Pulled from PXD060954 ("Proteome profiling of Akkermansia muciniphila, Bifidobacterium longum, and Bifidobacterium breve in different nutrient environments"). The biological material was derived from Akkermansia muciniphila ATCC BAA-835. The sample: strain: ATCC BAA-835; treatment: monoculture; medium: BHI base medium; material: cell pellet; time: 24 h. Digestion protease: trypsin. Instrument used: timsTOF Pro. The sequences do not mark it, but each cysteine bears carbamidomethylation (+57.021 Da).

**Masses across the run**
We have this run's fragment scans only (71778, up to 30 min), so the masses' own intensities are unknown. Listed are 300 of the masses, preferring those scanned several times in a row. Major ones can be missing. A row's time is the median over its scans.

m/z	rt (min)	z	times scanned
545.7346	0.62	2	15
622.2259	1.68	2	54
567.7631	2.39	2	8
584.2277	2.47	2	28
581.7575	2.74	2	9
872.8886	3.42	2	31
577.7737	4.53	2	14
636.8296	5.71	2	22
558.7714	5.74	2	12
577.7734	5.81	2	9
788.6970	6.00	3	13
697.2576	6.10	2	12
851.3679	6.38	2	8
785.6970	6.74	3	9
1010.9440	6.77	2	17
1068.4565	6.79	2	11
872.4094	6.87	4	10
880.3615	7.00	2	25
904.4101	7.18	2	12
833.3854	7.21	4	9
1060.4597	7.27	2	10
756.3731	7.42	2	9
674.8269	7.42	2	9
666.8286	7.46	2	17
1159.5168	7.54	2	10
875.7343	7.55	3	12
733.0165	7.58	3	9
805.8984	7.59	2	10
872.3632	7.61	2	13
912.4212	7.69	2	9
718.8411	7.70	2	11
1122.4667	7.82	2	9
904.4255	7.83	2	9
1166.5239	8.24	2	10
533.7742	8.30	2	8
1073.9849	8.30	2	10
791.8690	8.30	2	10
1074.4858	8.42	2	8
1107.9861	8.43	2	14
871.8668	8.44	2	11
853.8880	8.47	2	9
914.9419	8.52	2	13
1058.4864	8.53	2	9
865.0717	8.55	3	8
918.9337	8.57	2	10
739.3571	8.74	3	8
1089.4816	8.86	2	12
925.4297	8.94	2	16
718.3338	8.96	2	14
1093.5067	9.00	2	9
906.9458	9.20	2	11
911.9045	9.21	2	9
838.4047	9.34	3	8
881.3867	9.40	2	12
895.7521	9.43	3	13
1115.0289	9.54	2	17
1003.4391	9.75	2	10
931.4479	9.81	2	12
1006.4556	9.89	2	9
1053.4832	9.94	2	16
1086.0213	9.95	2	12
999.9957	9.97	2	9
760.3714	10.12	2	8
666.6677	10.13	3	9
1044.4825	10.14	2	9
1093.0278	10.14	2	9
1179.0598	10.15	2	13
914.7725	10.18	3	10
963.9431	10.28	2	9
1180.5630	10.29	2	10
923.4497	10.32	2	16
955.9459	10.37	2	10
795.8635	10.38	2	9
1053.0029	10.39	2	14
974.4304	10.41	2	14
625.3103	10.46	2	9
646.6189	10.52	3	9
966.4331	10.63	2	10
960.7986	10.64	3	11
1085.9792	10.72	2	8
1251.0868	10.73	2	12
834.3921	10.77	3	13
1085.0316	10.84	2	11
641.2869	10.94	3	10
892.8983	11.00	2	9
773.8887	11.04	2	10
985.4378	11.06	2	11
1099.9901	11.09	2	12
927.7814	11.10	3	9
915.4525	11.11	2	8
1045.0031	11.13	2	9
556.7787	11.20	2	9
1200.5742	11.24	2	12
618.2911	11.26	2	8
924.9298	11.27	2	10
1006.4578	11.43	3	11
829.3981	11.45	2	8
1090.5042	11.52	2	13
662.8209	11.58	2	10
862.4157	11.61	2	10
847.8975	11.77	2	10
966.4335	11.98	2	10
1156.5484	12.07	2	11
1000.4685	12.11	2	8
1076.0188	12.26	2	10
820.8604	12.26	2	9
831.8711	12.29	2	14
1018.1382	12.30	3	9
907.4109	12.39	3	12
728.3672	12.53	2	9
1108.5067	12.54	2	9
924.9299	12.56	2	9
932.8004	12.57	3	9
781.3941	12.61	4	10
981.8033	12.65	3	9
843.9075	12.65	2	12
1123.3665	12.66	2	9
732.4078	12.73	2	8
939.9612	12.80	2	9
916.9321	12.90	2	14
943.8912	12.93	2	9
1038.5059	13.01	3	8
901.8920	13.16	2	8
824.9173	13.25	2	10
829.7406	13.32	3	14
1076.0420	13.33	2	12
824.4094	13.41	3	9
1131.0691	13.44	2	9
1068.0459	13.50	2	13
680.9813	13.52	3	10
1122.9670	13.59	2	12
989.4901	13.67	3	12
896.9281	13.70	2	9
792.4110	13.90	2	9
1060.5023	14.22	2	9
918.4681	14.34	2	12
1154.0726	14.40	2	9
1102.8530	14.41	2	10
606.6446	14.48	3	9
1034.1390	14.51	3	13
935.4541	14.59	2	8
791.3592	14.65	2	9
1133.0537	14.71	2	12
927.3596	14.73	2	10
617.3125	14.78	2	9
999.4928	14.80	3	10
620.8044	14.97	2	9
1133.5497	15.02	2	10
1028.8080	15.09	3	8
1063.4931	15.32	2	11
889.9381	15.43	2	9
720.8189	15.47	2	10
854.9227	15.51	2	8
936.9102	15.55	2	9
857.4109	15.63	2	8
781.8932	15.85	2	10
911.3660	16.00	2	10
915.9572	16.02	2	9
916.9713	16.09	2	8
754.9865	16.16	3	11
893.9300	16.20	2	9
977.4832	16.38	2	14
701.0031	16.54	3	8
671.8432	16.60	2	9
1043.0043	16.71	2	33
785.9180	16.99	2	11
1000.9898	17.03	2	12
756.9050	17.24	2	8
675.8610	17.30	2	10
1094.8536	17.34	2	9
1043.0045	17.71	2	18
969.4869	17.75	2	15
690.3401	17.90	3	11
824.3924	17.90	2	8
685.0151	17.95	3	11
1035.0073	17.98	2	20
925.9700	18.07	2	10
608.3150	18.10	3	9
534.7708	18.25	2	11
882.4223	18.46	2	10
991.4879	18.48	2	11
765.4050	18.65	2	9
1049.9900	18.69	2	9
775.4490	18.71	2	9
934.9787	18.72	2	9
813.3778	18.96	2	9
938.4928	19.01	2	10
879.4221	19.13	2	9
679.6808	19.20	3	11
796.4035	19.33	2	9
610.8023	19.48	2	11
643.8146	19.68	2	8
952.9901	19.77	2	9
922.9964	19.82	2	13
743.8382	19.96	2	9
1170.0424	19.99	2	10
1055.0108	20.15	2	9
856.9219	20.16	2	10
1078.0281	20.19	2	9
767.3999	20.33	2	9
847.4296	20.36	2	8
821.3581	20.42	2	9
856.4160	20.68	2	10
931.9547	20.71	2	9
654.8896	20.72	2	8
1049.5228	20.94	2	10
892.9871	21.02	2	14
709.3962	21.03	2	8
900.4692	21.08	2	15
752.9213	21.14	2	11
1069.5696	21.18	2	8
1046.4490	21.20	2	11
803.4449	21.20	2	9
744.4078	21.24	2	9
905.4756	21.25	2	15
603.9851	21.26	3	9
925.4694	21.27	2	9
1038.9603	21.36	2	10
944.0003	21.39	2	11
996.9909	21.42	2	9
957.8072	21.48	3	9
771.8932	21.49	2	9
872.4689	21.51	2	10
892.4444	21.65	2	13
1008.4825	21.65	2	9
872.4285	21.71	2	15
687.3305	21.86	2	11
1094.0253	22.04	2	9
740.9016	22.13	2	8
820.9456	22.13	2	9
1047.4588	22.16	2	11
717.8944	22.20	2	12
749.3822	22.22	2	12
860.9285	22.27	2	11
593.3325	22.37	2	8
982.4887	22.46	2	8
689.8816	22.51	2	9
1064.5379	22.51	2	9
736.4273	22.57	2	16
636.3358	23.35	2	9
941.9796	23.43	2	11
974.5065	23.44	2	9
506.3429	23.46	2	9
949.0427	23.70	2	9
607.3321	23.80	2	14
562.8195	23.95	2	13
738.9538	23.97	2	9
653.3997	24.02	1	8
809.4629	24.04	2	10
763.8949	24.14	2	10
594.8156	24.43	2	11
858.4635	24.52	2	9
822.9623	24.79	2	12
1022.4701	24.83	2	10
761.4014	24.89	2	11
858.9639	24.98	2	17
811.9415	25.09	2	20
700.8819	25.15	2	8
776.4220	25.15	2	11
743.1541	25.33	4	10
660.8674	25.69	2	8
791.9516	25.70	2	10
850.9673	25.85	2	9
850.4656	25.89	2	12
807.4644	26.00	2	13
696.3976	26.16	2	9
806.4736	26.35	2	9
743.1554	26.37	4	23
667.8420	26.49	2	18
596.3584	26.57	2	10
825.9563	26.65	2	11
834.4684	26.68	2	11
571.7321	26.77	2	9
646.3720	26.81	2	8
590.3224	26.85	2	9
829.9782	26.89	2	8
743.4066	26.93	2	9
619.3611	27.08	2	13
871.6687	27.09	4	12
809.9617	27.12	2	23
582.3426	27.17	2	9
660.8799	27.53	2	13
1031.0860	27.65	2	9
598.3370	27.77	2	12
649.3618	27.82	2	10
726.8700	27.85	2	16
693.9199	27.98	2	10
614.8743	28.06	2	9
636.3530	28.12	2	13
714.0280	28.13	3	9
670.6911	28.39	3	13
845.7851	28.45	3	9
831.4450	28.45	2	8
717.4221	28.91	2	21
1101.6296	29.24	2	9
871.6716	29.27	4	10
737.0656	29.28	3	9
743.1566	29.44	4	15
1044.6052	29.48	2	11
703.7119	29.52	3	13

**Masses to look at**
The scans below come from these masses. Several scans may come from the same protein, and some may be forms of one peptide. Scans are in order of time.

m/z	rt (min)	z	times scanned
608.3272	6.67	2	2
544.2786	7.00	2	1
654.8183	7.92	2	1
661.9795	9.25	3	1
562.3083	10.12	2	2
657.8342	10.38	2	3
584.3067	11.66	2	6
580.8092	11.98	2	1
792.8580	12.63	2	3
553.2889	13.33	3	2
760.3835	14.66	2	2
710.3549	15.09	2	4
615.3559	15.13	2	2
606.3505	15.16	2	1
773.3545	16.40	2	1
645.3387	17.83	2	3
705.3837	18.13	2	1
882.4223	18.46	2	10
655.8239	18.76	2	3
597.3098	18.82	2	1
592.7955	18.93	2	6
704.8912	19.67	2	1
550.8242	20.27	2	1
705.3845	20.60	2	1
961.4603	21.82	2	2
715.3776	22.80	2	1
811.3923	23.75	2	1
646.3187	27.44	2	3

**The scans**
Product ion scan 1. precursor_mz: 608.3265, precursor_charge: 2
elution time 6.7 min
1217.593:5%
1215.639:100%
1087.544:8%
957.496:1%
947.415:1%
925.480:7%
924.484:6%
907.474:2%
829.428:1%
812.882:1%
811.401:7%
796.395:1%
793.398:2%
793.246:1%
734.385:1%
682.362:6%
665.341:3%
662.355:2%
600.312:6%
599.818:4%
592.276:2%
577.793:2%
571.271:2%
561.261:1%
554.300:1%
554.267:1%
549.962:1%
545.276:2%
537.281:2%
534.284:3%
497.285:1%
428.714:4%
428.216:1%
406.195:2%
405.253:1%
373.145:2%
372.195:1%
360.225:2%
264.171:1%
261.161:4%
Proposed sequence: KYIEQGHVGGK
Certainty: secure
Source protein: Putative K(+)-stimulated pyrophosphate-energized sodium pump (hppA, B2ULG2)
Interpreted peaks:
mz,ion
261.161,y3
264.171,a2
360.225,y4
405.253,b3
406.195,int(YIE)
428.714,b7++
497.285,y5
534.284,b4
537.281,y6-NH3
554.300,y6
599.818,parent-NH3++
662.355,b5
665.341,y7-NH3
682.362,y7
793.398,y8-H2O
811.401,y8
907.474,y9-NH3
924.484,y9
925.480,y9 13C
1087.544,y10
1215.639,parent

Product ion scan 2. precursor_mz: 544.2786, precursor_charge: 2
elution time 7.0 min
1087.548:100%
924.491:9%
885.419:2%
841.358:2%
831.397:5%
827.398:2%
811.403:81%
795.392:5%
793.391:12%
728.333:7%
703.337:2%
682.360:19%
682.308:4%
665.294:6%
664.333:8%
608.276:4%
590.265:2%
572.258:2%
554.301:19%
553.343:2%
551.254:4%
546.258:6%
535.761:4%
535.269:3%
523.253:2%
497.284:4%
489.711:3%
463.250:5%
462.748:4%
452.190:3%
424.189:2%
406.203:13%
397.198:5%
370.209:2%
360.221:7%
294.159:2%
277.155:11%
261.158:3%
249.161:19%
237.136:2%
Against scan 1, the neutral mass is about 128.10 Da lighter. The peaks in common include that scan's y3, y4, y5, y6, y7, y8 and y9. Shifted by that mass: that scan's b3 to 277.155 (b2 here).
Proposed sequence: YIEQGHVGGK
Certainty: secure
Source protein: Putative K(+)-stimulated pyrophosphate-energized sodium pump (hppA, B2ULG2)
Interpreted peaks:
mz,ion
237.136,int(HV)
249.161,a2
261.158,y3
277.155,b2
360.221,y4
397.198,y8-H2O++
406.203,b3
452.190,int(EQGH)
462.748,y9++
463.250,y9++ 13C
497.284,y5
535.269,parent-H2O++
535.761,parent-NH3++
554.301,y6
682.360,y7
728.333,b6
793.391,y8-H2O
811.403,y8
827.398,b7
924.491,y9
1087.548,parent

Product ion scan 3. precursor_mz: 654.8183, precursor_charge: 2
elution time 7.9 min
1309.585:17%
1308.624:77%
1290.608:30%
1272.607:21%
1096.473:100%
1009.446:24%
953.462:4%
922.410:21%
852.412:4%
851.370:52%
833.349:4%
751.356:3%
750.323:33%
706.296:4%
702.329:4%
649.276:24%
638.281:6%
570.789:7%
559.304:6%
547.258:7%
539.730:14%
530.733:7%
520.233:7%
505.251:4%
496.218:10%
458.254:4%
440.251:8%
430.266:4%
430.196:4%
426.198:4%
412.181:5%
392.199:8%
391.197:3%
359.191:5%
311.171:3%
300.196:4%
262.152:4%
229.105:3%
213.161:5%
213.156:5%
Proposed sequence: LVSSATTEEESR
Certainty: secure
Source protein: Uncharacterized protein (Amuc_1073, B2UR14)
Interpreted peaks:
mz,ion
213.161,b2
262.152,y2
300.196,b3
391.197,y3
426.198,y7++
430.266,a5
440.251,b5-H2O
458.254,b5
496.218,y9-H2O++
520.233,y4
539.730,y10-H2O++
559.304,b6
649.276,y5
750.323,y6
833.349,y7-H2O
851.370,y7
922.410,y8
1009.446,y9
1096.473,y10
1308.624,parent

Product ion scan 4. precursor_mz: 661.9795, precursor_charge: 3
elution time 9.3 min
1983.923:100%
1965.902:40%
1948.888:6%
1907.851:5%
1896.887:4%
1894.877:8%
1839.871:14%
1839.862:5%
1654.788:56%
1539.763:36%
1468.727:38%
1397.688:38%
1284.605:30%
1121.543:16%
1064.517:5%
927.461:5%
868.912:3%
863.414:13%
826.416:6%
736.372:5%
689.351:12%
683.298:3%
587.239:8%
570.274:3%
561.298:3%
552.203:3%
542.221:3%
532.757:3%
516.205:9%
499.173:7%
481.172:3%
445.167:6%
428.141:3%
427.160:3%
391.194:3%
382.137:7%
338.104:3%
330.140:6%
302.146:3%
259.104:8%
Proposed sequence: SGNADAALYGHTHQAVSER
Certainty: secure
Source protein: Phosphodiesterase, MJ0936 family (Amuc_0099, B2ULQ0)
Interpreted peaks:
mz,ion
259.104,b3
302.146,a4
330.140,b4
391.194,y3
427.160,b5-H2O
428.141,b5-NH3
445.167,b5
499.173,b6-NH3
516.205,b6
561.298,y5
587.239,b7
683.298,b8-NH3
689.351,y6
826.416,y7
863.414,y16++
927.461,y8
1064.517,y9
1121.543,y10
1284.605,y11
1397.688,y12
1468.727,y13
1539.763,y14
1654.788,y15
1839.871,y17
1896.887,y18
1983.923,parent

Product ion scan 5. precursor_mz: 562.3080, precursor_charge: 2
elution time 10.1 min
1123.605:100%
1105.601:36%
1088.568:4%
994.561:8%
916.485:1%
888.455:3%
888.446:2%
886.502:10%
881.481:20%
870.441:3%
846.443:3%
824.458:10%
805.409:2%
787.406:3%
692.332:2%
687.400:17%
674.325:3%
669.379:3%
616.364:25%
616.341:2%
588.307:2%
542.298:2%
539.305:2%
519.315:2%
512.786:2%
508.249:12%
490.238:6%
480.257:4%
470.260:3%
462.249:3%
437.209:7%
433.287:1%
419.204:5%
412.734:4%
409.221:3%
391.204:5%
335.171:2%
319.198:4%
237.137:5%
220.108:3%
Proposed sequence: ELGHAPSITAK
Certainty: secure
Source protein: uroporphyrinogen-III C-methyltransferase (Amuc_0896, B2UQJ4)
Interpreted peaks:
mz,ion
319.198,y3
412.734,y8++
419.204,b4-H2O
437.209,b4
470.260,int(PSITA)
480.257,a5
490.238,b5-H2O
508.249,b5
519.315,y5
616.364,y6
674.325,b7-H2O
687.400,y7
692.332,b7
787.406,b8-H2O
805.409,b8
824.458,y8
881.481,y9
888.455,b9-H2O
994.561,y10
1123.605,parent

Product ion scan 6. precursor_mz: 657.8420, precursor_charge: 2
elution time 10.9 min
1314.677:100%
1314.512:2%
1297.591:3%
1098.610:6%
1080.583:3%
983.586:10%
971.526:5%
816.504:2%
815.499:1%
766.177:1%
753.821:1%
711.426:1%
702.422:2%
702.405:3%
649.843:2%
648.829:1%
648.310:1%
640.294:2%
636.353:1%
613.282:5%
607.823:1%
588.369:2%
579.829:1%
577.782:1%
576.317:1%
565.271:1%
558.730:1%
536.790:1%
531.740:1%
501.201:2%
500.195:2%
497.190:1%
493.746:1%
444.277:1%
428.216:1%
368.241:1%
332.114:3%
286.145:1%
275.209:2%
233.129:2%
Proposed sequence: TDDPALNAELKK
Certainty: probable
Source protein: Peptidase U32 (Amuc_0917, B2UQL4)
Interpreted peaks:
mz,ion
275.209,y2
332.114,b3
500.195,b5
588.369,y5
613.282,b6
702.422,y6
815.499,y7
983.586,y9
1080.583,y10-H2O
1098.610,y10

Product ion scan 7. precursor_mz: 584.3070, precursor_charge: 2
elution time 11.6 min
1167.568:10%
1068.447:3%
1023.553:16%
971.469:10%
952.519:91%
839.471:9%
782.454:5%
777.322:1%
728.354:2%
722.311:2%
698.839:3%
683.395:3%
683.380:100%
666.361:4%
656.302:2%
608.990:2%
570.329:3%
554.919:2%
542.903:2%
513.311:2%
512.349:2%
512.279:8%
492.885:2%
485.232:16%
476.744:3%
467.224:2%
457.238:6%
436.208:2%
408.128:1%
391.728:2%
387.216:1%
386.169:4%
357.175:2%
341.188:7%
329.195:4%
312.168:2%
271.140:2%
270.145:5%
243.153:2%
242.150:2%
Proposed sequence: unidentified

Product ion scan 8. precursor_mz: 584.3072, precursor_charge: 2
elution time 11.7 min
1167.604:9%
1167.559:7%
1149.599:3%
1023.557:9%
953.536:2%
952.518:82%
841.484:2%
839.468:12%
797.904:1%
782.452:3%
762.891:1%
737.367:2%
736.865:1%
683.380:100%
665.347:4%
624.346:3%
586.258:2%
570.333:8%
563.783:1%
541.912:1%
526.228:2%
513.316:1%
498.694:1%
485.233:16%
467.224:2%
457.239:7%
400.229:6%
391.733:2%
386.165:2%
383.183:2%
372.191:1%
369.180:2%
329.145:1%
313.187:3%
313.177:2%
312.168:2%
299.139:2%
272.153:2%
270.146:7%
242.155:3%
Proposed sequence: none found

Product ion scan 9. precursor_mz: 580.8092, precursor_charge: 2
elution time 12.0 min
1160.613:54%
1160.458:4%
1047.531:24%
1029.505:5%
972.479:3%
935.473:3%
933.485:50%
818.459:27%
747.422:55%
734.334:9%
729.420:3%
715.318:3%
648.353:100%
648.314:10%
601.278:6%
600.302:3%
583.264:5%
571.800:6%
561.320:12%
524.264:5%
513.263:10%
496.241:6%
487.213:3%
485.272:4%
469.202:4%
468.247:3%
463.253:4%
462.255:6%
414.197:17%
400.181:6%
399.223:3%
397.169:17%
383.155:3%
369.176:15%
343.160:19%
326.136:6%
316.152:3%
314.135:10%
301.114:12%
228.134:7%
Proposed sequence: INDAVSVEVSK
Certainty: secure
Source protein: Putative K(+)-stimulated pyrophosphate-energized sodium pump (hppA, B2ULG2)
Interpreted peaks:
mz,ion
228.134,b2
301.114,int(NDA)
326.136,b3-NH3
343.160,b3
397.169,b4-NH3
400.181,int(NDAV)
414.197,b4
462.255,y4
485.272,a5
496.241,b5-NH3
513.263,b5
524.264,y10++
561.320,y5
571.800,parent-H2O++
583.264,b6-NH3
600.302,b6
648.353,y6
729.420,y7-H2O
747.422,y7
818.459,y8
933.485,y9
1029.505,y10-H2O
1047.531,y10
1160.613,parent

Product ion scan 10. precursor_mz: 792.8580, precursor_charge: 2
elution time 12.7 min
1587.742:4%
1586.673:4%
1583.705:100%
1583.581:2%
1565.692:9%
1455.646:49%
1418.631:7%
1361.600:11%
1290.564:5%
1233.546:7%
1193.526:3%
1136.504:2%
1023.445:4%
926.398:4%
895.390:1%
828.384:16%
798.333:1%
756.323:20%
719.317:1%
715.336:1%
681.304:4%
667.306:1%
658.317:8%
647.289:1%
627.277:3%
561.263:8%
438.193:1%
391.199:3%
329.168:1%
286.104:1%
Proposed sequence: no confident match

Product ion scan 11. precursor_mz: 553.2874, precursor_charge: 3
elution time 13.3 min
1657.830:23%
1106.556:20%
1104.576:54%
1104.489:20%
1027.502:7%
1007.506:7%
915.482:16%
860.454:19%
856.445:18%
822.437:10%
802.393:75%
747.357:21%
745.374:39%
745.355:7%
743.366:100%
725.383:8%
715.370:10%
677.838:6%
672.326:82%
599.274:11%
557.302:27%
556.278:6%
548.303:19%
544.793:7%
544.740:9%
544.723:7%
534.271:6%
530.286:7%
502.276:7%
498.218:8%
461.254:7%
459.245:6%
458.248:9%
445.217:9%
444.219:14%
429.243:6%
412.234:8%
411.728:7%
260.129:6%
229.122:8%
Proposed sequence: RTDALDALGNT(-18.01)TAATGK
Certainty: uncertain
Could also be: RTDALDALGNTTAAT(-18.01)GK (outside chance); RTDALDALGNTT(-18.01)AATGK (outside chance)
These differ only in where the modification sits.
Source protein: Putative K(+)-stimulated pyrophosphate-energized sodium pump (hppA, B2ULG2)
Interpreted peaks for the first candidate:
mz,ion
429.243,y5-H2O
444.219,b4
458.248,y10++
530.286,y6-H2O
548.303,y6
557.302,b5
672.326,b6
715.370,a7
743.366,b7
745.374,y8
747.357,b16-H2O++
802.393,y9
856.445,b8
915.482,y10
1027.502,b10
1657.830,parent

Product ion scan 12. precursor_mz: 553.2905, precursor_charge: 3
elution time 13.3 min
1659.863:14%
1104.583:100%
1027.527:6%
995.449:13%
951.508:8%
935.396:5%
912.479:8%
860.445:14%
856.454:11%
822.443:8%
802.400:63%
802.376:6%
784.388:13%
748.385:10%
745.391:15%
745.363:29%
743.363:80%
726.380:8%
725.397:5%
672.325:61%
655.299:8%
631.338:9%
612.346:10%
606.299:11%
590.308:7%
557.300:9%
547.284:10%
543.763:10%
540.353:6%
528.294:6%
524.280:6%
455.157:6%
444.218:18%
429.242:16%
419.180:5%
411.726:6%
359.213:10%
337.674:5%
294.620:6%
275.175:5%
Proposed sequence: RTDALDALGNTTAAT(-18.01)GK
Certainty: uncertain
Could also be: RTDALDALGNT(-18.01)TAATGK (outside chance); RTDALDALGNTT(-18.01)AATGK (outside chance)
These differ only in where the modification sits.
Source protein: Putative K(+)-stimulated pyrophosphate-energized sodium pump (hppA, B2ULG2)
Interpreted peaks for the first candidate:
mz,ion
429.242,y5
444.218,b4
547.284,parent-H2O+++
557.300,b5
606.299,b12-H2O++
631.338,y7
655.299,b6-NH3
672.325,b6
743.363,b7
784.388,y9-H2O
802.400,y9
856.454,b8

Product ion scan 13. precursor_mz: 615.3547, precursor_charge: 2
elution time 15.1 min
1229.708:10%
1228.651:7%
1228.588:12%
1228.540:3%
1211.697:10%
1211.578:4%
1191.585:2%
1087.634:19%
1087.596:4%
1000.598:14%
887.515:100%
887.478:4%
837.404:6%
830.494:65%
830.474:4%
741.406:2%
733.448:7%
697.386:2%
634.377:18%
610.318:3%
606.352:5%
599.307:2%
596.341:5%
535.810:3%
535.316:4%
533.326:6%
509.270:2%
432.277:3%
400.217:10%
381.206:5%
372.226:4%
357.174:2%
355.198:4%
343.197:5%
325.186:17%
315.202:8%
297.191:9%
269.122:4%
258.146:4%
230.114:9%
Proposed sequence: AASIGPVTTATLK
Certainty: secure
Source protein: uroporphyrinogen-III C-methyltransferase (Amuc_0896, B2UQJ4)
Interpreted peaks:
mz,ion
230.114,b3
258.146,int(SIG)
315.202,a4
325.186,b4-H2O
343.197,b4
355.198,int(SIGP)
372.226,a5
400.217,b5
432.277,y4
533.326,y5
535.316,y11-H2O++
535.810,y11-NH3++
596.341,b7
606.352,parent-H2O++
634.377,y6
697.386,b8
733.448,y7
830.494,y8
887.515,y9
1000.598,y10
1087.634,y11
1229.708,parent

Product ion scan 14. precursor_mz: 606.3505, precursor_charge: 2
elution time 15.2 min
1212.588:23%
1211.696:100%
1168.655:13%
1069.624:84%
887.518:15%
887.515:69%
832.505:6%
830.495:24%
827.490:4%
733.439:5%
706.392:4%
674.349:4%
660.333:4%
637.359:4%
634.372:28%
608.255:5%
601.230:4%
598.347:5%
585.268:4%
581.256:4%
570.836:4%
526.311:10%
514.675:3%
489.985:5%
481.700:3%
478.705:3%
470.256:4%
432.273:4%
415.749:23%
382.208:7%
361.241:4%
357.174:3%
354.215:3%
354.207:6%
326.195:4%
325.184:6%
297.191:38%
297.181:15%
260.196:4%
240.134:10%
Relative to scan 13, this peptide measures about 18.01 Da lighter. Recurring here: scan 13's y6, y7, y8 and y9. Shifted by that mass: scan 13's b4 to 325.184, b5 to 382.208, y11 to 1069.624.
Proposed sequence: AAS(-18.01)IGPVTTATLK
Certainty: probable
Source protein: uroporphyrinogen-III C-methyltransferase (Amuc_0896, B2UQJ4)
Interpreted peaks:
mz,ion
240.134,int(S(-18.01)IG)
260.196,y2
297.191,a4
325.184,b4
361.241,y3
382.208,b5
415.749,y8++
470.256,int(PVTTA)
526.311,y11-H2O++
570.836,y12++
634.372,y6
733.439,y7
830.495,y8
887.518,y9
1069.624,y11
1211.696,parent

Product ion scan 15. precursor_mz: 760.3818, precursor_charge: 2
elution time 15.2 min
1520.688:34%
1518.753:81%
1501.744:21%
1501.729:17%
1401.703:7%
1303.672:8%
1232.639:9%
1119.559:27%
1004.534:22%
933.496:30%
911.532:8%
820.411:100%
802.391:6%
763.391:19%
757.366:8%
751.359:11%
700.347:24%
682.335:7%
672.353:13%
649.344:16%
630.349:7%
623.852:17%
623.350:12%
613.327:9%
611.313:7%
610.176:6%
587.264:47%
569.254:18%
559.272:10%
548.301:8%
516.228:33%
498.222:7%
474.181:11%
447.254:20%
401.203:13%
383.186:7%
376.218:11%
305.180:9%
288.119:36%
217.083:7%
Proposed sequence: TDALDALGNTTAATGK
Certainty: secure
Source protein: Putative K(+)-stimulated pyrophosphate-energized sodium pump (hppA, B2ULG2)
Interpreted peaks:
mz,ion
217.083,b2
288.119,b3
305.180,y3
376.218,y4
383.186,b4-H2O
401.203,b4
447.254,y5
498.222,b5-H2O
516.228,b5
548.301,y6
559.272,a6
569.254,b6-H2O
587.264,b6
649.344,y7
672.353,a7
682.335,b7-H2O
700.347,b7
757.366,b8
763.391,y8
802.391,y9-H2O
820.411,y9
933.496,y10
1004.534,y11
1119.559,y12
1232.639,y13
1303.672,y14

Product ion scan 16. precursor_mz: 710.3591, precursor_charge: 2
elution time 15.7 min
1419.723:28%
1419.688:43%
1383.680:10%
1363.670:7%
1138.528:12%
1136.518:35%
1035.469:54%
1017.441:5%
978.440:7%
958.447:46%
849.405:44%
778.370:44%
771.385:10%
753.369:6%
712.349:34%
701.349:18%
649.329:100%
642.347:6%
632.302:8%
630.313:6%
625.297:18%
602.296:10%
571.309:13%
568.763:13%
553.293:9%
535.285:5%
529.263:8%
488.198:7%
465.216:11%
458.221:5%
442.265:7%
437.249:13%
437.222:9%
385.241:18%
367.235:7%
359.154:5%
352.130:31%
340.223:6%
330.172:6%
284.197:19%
Proposed sequence: GILTGEAEPDYVR
Certainty: secure
Source protein: Putative K(+)-stimulated pyrophosphate-energized sodium pump (hppA, B2ULG2)
Interpreted peaks:
mz,ion
284.197,b3
359.154,int(TGEA)
367.235,b4-H2O
385.241,b4
437.249,y3
442.265,b5
553.293,b6-H2O
568.763,y10++
571.309,b6
625.297,y11++
632.302,y5-NH3
642.347,b7
649.329,y5
701.349,parent-H2O++
753.369,b8-H2O
771.385,b8
778.370,y6
849.405,y7
978.440,y8
1035.469,y9
1136.518,y10

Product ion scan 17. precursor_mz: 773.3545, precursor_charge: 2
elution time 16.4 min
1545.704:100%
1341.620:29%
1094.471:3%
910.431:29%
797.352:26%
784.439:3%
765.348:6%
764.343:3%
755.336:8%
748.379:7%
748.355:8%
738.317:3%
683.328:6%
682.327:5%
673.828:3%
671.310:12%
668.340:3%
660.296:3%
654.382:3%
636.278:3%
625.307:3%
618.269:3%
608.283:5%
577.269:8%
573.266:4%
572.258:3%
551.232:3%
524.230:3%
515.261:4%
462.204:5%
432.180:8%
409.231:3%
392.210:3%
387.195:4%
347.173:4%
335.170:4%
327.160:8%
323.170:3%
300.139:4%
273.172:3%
Proposed sequence: GFSTGWLDGTDHPR
Certainty: secure
Source protein: Peptidase U32 (Amuc_0917, B2UQL4)
Interpreted peaks:
mz,ion
392.210,y3-NH3
409.231,y3
577.269,y10++
608.283,y5-NH3
618.269,b6-H2O
625.307,y5
636.278,b6
671.310,y12++
682.327,y6
764.343,parent-H2O++
797.352,y7
910.431,y8
1341.620,y12
1545.704,parent

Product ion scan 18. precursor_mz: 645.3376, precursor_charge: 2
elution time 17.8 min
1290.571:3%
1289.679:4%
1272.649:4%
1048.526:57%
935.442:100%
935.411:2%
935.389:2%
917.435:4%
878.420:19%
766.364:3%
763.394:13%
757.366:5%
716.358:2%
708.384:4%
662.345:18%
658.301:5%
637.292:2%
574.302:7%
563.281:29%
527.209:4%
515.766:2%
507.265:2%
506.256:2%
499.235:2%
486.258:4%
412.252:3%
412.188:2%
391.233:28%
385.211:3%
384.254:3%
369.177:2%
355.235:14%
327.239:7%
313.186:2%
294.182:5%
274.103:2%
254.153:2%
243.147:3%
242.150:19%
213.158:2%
Proposed sequence: AAVIGDTVGDPFK
Certainty: secure
Source protein: Putative K(+)-stimulated pyrophosphate-energized sodium pump (hppA, B2ULG2)
Interpreted peaks:
mz,ion
213.158,int(VI)
242.150,b3
274.103,int(GDT)
294.182,y2
327.239,a4
355.235,b4
369.177,int(VGDP)
391.233,y3
412.252,b5
506.256,y4
515.766,y10-H2O++
563.281,y5
574.302,y11++
662.345,y6
763.394,y7
878.420,y8
917.435,y9-H2O
935.442,y9
1048.526,y10

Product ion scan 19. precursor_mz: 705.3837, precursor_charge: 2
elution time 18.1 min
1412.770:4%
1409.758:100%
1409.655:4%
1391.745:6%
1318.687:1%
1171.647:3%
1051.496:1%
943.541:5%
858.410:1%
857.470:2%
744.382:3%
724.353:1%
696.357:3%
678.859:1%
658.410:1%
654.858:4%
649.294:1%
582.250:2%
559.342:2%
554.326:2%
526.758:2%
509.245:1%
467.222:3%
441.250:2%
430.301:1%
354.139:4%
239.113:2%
Proposed sequence: THDIN(+0.98)GLVEAIVK
Certainty: secure
Source protein: uroporphyrinogen-III C-methyltransferase (Amuc_0896, B2UQJ4)
Interpreted peaks:
mz,ion
239.113,b2
354.139,b3
430.301,y4
467.222,b4
559.342,y5
582.250,b5
654.858,y12++
658.410,y6
943.541,y9
1051.496,b10
1171.647,y11
1409.758,parent

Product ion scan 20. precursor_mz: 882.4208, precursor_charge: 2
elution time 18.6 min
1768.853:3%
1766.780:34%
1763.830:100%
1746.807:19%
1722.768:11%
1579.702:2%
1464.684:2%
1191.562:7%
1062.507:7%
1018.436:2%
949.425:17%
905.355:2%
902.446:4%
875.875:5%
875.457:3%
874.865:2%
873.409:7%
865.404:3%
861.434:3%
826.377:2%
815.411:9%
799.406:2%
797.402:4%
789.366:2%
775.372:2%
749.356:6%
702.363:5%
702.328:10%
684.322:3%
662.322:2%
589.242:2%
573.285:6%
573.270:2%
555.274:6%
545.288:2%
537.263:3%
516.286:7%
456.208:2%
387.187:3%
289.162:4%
Proposed sequence: LADSSVELSCWNLNR
Certainty: secure
Source protein: Uncharacterized protein (Amuc_1073, B2UR14)
Interpreted peaks:
mz,ion
289.162,y2
387.187,b4
456.208,b5-H2O
516.286,y4
545.288,a6
555.274,b6-H2O
573.285,b6
684.322,b7-H2O
702.328,b7
702.363,y5
797.402,b8-H2O
815.411,b8
873.409,parent-H2O++
902.446,b9
949.425,y7
1062.507,y8
1191.562,y9
1464.684,y12
1579.702,y13
1763.830,parent

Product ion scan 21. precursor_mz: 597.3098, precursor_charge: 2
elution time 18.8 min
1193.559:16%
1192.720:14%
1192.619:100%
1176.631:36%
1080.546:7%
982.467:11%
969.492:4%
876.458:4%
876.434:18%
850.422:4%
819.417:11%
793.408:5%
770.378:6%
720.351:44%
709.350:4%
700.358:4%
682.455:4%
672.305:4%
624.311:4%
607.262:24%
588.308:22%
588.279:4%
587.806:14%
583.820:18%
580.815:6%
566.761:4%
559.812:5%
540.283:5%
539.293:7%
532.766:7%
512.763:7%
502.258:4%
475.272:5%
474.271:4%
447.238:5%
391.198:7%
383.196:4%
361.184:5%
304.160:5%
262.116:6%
Proposed sequence: IGFGVLDTDTR
Certainty: secure
Source protein: Phosphodiesterase, MJ0936 family (Amuc_0099, B2ULQ0)
Interpreted peaks:
mz,ion
262.116,int(GFG)
361.184,int(GFGV)
391.198,y3
474.271,b5
588.308,parent-H2O++
607.262,y5
720.351,y6
819.417,y7
876.434,y8
1080.546,y10

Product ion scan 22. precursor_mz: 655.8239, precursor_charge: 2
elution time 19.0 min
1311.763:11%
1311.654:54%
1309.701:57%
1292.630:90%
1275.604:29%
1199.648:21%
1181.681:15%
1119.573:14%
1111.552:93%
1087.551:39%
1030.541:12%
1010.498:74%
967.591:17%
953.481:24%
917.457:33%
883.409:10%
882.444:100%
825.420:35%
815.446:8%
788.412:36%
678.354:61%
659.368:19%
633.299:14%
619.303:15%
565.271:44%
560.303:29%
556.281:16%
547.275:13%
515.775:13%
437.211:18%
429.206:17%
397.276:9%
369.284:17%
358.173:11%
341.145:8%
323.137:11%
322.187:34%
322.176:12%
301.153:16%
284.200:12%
Proposed sequence: AQTGAGFLQDFR
Certainty: secure
Source protein: Peptidase U32 (Amuc_0917, B2UQL4)
Interpreted peaks:
mz,ion
301.153,b3
322.187,y2
341.145,b4-NH3
358.173,b4
429.206,b5
437.211,y3
547.275,y10-H2O++
556.281,y10++
565.271,y4
633.299,b7
678.354,y5
825.420,y6
882.444,y7
953.481,y8
1010.498,y9
1111.552,y10

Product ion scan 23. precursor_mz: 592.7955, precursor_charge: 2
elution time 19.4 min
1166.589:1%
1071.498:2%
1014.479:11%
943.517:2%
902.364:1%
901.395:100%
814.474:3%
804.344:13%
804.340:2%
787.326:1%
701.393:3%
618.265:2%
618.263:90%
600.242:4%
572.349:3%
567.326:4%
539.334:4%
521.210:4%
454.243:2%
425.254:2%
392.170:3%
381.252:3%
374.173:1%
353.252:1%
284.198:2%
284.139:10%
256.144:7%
Proposed sequence: LGLPWPEGCR
Certainty: secure
Source protein: uroporphyrinogen-III C-methyltransferase (Amuc_0896, B2UQJ4)
Interpreted peaks:
mz,ion
256.144,int(PW-CO)
284.139,int(PW)
284.198,b3
353.252,a4
381.252,b4
392.170,y3
454.243,int(GLPW)
521.210,y4
539.334,a5
567.326,b5
618.265,y5
804.344,y6
901.395,y7
1014.479,y8
1071.498,y9

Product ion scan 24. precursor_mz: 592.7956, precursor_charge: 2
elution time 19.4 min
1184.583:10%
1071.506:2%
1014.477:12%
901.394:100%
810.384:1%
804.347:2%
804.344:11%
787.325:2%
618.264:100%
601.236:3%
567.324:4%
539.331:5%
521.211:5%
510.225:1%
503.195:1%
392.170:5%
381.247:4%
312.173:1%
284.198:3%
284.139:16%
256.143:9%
Same precursor as scan 23 and at about the same time. Shared peaks include scan 23's b5, y3, y4, y5, y6, y7, y8 and y9.
Proposed sequence: LGLPWPEGCR
Certainty: secure
Source protein: uroporphyrinogen-III C-methyltransferase (Amuc_0896, B2UQJ4)
Interpreted peaks:
mz,ion
256.143,int(PW-CO)
284.139,int(PW)
284.198,b3
381.247,b4
392.170,y3
503.195,y4-H2O
521.211,y4
539.331,a5
567.324,b5
601.236,y5-NH3
618.264,y5
787.325,y6-NH3
804.347,y6
901.394,y7
1014.477,y8
1071.506,y9
1184.583,parent

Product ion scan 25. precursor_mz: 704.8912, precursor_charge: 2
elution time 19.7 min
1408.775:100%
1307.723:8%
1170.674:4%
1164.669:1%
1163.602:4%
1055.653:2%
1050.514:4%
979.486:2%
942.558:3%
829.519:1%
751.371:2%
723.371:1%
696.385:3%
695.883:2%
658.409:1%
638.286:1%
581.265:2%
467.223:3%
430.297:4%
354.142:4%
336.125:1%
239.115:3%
Against scan 19, this peptide measures about 0.98 Da lighter. Shared peaks include that scan's b2, b3, b4, y4 and y6. Moved by the same mass: scan 19's b5 to 581.265, b10 to 1050.514, y9 to 942.558, y11 to 1170.674.
Proposed sequence: THDINGLVEAIVK
Certainty: secure
Source protein: uroporphyrinogen-III C-methyltransferase (Amuc_0896, B2UQJ4)
Interpreted peaks:
mz,ion
239.115,b2
336.125,b3-H2O
354.142,b3
430.297,y4
467.223,b4
581.265,b5
638.286,b6
658.409,y6
695.883,parent-H2O++
696.385,parent-NH3++
723.371,a7
751.371,b7
942.558,y9
979.486,b9
1050.514,b10
1055.653,y10
1163.602,b11
1170.674,y11
1307.723,y12
1408.775,parent

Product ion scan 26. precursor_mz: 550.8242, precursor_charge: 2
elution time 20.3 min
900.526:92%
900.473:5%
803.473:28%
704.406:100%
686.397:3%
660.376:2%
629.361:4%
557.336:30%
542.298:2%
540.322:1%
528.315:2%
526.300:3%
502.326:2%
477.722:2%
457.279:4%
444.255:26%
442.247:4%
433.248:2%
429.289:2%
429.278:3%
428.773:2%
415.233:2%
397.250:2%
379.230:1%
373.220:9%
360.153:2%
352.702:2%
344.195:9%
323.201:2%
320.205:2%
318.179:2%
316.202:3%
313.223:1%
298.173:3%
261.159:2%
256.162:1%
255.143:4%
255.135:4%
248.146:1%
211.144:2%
Proposed sequence: SIPVFLATPR
Certainty: secure
Source protein: Peptidase U32 (Amuc_0917, B2UQL4)
Interpreted peaks:
mz,ion
211.144,int(IP)
255.143,y2-NH3
261.159,int(FL)
298.173,b3
344.195,y6-NH3++
352.702,y6++
373.220,y3
379.230,b4-H2O
397.250,b4
442.247,y8-NH3++
444.255,y4
457.279,int(IPVF)
526.300,b5-H2O
528.315,int(PVFLA)
540.322,y5-NH3
557.336,y5
629.361,int(PVFLAT)
686.397,y6-H2O
704.406,y6
803.473,y7
900.526,y8

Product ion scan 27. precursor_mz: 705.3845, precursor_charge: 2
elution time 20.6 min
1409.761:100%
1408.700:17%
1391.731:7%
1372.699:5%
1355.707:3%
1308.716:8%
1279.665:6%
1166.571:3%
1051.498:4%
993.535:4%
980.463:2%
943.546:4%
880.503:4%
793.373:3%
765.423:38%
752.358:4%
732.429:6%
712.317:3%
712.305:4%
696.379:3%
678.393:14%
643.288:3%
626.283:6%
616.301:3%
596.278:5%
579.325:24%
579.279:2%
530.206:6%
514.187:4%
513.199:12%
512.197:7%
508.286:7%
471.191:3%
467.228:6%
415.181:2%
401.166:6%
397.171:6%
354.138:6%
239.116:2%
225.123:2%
Same precursor as scan 19, but 2 min later. Shared peaks include that scan's b2, b3, b4, b10 and y9.
Proposed sequence: THDIN(+0.98)GLVEAIVK
Certainty: favoured
Source protein: uroporphyrinogen-III C-methyltransferase (Amuc_0896, B2UQJ4), if the peptide is right
Interpreted peaks:
mz,ion
239.116,b2
354.138,b3
467.228,b4
696.379,parent-H2O++
752.358,b7
943.546,y9
980.463,b9
1051.498,b10
1308.716,y12
1409.761,parent

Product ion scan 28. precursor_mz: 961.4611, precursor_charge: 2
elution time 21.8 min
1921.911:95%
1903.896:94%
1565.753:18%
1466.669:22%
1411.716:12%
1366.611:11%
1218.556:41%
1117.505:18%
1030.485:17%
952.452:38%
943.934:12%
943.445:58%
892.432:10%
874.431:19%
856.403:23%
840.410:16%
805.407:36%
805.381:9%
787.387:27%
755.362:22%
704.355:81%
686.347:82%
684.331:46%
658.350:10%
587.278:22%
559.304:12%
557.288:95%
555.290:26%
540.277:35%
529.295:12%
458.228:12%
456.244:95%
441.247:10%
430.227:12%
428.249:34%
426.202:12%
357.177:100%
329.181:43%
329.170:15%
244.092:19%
Proposed sequence: GADIVTFTSSSTAENFFK
Certainty: secure
Source protein: uroporphyrinogen-III C-methyltransferase (Amuc_0896, B2UQJ4)
Interpreted peaks:
mz,ion
244.092,b3
329.181,a4
357.177,b4
428.249,a5
441.247,y3
456.244,b5
529.295,a6
555.290,y4
557.288,b6
684.331,y5
686.347,b7-H2O
704.355,b7
755.362,y6
787.387,b8-H2O
805.407,b8
856.403,y7
874.431,b9-H2O
892.432,b9
943.445,y8
952.452,parent-H2O++
1030.485,y9
1117.505,y10
1218.556,y11
1466.669,y13
1565.753,y14
1921.911,parent

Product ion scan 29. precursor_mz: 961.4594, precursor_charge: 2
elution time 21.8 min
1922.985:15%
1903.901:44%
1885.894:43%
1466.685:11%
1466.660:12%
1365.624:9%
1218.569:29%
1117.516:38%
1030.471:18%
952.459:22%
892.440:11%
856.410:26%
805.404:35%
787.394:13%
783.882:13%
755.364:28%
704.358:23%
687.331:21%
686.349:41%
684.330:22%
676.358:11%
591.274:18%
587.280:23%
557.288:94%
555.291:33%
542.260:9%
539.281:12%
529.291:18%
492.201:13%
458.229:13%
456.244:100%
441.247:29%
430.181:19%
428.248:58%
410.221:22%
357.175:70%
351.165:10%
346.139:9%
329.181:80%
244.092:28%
Same precursor as scan 28 and at about the same time. Shared peaks include scan 28's y4, y5, y6, y7, y9, y10, y11 and y13.
Proposed sequence: GADIVTFTSSSTAENFFK
Certainty: secure
Source protein: uroporphyrinogen-III C-methyltransferase (Amuc_0896, B2UQJ4)
Interpreted peaks:
mz,ion
244.092,b3
329.181,a4
357.175,b4
428.248,a5
441.247,y3
456.244,b5
539.281,b6-H2O
555.291,y4
557.288,b6
684.330,y5
686.349,b7-H2O
704.358,b7
755.364,y6
787.394,b8-H2O
805.404,b8
856.410,y7
892.440,b9
952.459,parent-H2O++
1030.471,y9
1117.516,y10
1218.569,y11
1365.624,y12
1466.685,y13

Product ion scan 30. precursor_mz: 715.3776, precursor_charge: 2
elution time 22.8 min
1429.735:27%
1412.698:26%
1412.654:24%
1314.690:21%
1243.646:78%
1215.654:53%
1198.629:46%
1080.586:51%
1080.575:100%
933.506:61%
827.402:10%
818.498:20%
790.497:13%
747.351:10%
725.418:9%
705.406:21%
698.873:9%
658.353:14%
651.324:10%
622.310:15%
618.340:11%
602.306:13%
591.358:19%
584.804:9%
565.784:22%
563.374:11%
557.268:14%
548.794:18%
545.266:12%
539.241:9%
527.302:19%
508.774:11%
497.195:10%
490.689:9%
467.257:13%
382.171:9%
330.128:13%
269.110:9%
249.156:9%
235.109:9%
Proposed sequence: IINLHNLDFYAP
Certainty: secure
Source protein: Phosphodiesterase, MJ0936 family (Amuc_0099, B2ULQ0)
Interpreted peaks:
mz,ion
467.257,b8++
545.266,y9++
591.358,b5
705.406,b6
790.497,a7
818.498,b7
933.506,b8
1080.586,b9
1215.654,a10
1243.646,b10
1314.690,b11

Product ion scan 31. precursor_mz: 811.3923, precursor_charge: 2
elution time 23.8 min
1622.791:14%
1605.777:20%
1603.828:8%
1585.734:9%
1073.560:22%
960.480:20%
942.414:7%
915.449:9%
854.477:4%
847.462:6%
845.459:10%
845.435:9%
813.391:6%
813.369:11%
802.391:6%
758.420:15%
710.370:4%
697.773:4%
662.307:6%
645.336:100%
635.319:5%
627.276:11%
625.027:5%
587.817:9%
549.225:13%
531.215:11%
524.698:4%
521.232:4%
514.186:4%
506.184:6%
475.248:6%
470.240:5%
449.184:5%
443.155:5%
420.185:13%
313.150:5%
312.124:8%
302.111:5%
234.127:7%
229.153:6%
Proposed sequence: ADNFTLDSLPELMR
Certainty: probable
Source protein: Peptidase U32 (Amuc_0917, B2UQL4)
Interpreted peaks:
mz,ion
521.232,a5
531.215,b5-H2O
549.225,b5
587.817,y10++
645.336,y5
662.307,b6
758.420,y6
802.391,parent-H2O++
845.459,y7
960.480,y8
1073.560,y9

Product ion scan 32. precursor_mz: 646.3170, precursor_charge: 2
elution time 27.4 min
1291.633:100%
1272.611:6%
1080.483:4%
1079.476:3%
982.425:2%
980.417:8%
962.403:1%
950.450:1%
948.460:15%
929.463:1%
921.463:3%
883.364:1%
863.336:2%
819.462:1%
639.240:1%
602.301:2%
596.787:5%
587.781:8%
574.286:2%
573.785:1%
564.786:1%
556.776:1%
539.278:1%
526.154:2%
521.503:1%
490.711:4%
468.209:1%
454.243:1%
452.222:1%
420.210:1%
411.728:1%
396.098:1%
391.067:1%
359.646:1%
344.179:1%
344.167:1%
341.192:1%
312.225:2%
Proposed sequence: none found

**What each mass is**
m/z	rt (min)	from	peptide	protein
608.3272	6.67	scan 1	KYIEQGHVGGK	hppA
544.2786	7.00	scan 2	YIEQGHVGGK	hppA
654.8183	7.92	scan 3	LVSSATTEEESR	Uncharacterized protein (B2UR14)
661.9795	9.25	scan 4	SGNADAALYGHTHQAVSER	Phosphodiesterase, MJ0936 family (B2ULQ0)
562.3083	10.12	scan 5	ELGHAPSITAK	uroporphyrinogen-III C-methyltransferase (B2UQJ4)
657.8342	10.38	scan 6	TDDPALNAELKK	Peptidase U32 (B2UQL4)
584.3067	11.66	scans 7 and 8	unassigned	-
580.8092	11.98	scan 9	INDAVSVEVSK	hppA
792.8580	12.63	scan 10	unassigned	-
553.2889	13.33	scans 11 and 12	RTDALDALGNT(-18.01)TAATGK (site uncertain)	hppA
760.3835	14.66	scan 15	TDALDALGNTTAATGK	hppA
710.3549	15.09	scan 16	GILTGEAEPDYVR	hppA
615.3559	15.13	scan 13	AASIGPVTTATLK	uroporphyrinogen-III C-methyltransferase (B2UQJ4)
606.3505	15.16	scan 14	AAS(-18.01)IGPVTTATLK	uroporphyrinogen-III C-methyltransferase (B2UQJ4)
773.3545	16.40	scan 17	GFSTGWLDGTDHPR	Peptidase U32 (B2UQL4)
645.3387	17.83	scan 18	AAVIGDTVGDPFK	hppA
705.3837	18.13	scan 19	THDIN(+0.98)GLVEAIVK	uroporphyrinogen-III C-methyltransferase (B2UQJ4)
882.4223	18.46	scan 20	LADSSVELSCWNLNR	Uncharacterized protein (B2UR14)
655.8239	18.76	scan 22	AQTGAGFLQDFR	Peptidase U32 (B2UQL4)
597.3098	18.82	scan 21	IGFGVLDTDTR	Phosphodiesterase, MJ0936 family (B2ULQ0)
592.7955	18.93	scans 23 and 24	LGLPWPEGCR	uroporphyrinogen-III C-methyltransferase (B2UQJ4)
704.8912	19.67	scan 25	THDINGLVEAIVK	uroporphyrinogen-III C-methyltransferase (B2UQJ4)
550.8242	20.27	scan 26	SIPVFLATPR	Peptidase U32 (B2UQL4)
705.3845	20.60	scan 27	THDIN(+0.98)GLVEAIVK (uncertain)	uroporphyrinogen-III C-methyltransferase (B2UQJ4), if the peptide is right
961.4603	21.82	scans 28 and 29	GADIVTFTSSSTAENFFK	uroporphyrinogen-III C-methyltransferase (B2UQJ4)
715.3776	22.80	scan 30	IINLHNLDFYAP	Phosphodiesterase, MJ0936 family (B2ULQ0)
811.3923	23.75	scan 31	ADNFTLDSLPELMR	Peptidase U32 (B2UQL4)
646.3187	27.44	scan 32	unassigned	-

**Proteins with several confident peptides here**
- Scans 1, 2, 9, 11, 12, 15, 16 and 18: 7 peptides of Putative K(+)-stimulated pyrophosphate-energized sodium pump (hppA, B2ULG2). These scans cover residues 474-490, 530-540, 604-616, 682-692 and 699-711 of its 742 residues.
- Scans 3 and 20: 2 peptides of Uncharacterized protein (Amuc_1073, B2UR14). These scans cover residues 26-40 and 181-192 of its 296 residues.
- Scans 4, 21 and 30: 3 peptides of Phosphodiesterase, MJ0936 family (Amuc_0099, B2ULQ0). These scans cover residues 110-128 and 147-169 of its 169 residues.
- Scans 5, 13, 14, 19, 23, 24, 25, 28 and 29: 5 peptides of uroporphyrinogen-III C-methyltransferase (Amuc_0896, B2UQJ4). These scans cover residues 438-502 of its 506 residues. Scan 27 may belong here too.
- Scans 6, 17, 22, 26 and 31: 5 peptides of Peptidase U32 (Amuc_0917, B2UQL4). These scans cover residues 54-67, 311-324, 412-423, 601-610 and 765-776 of its 835 residues.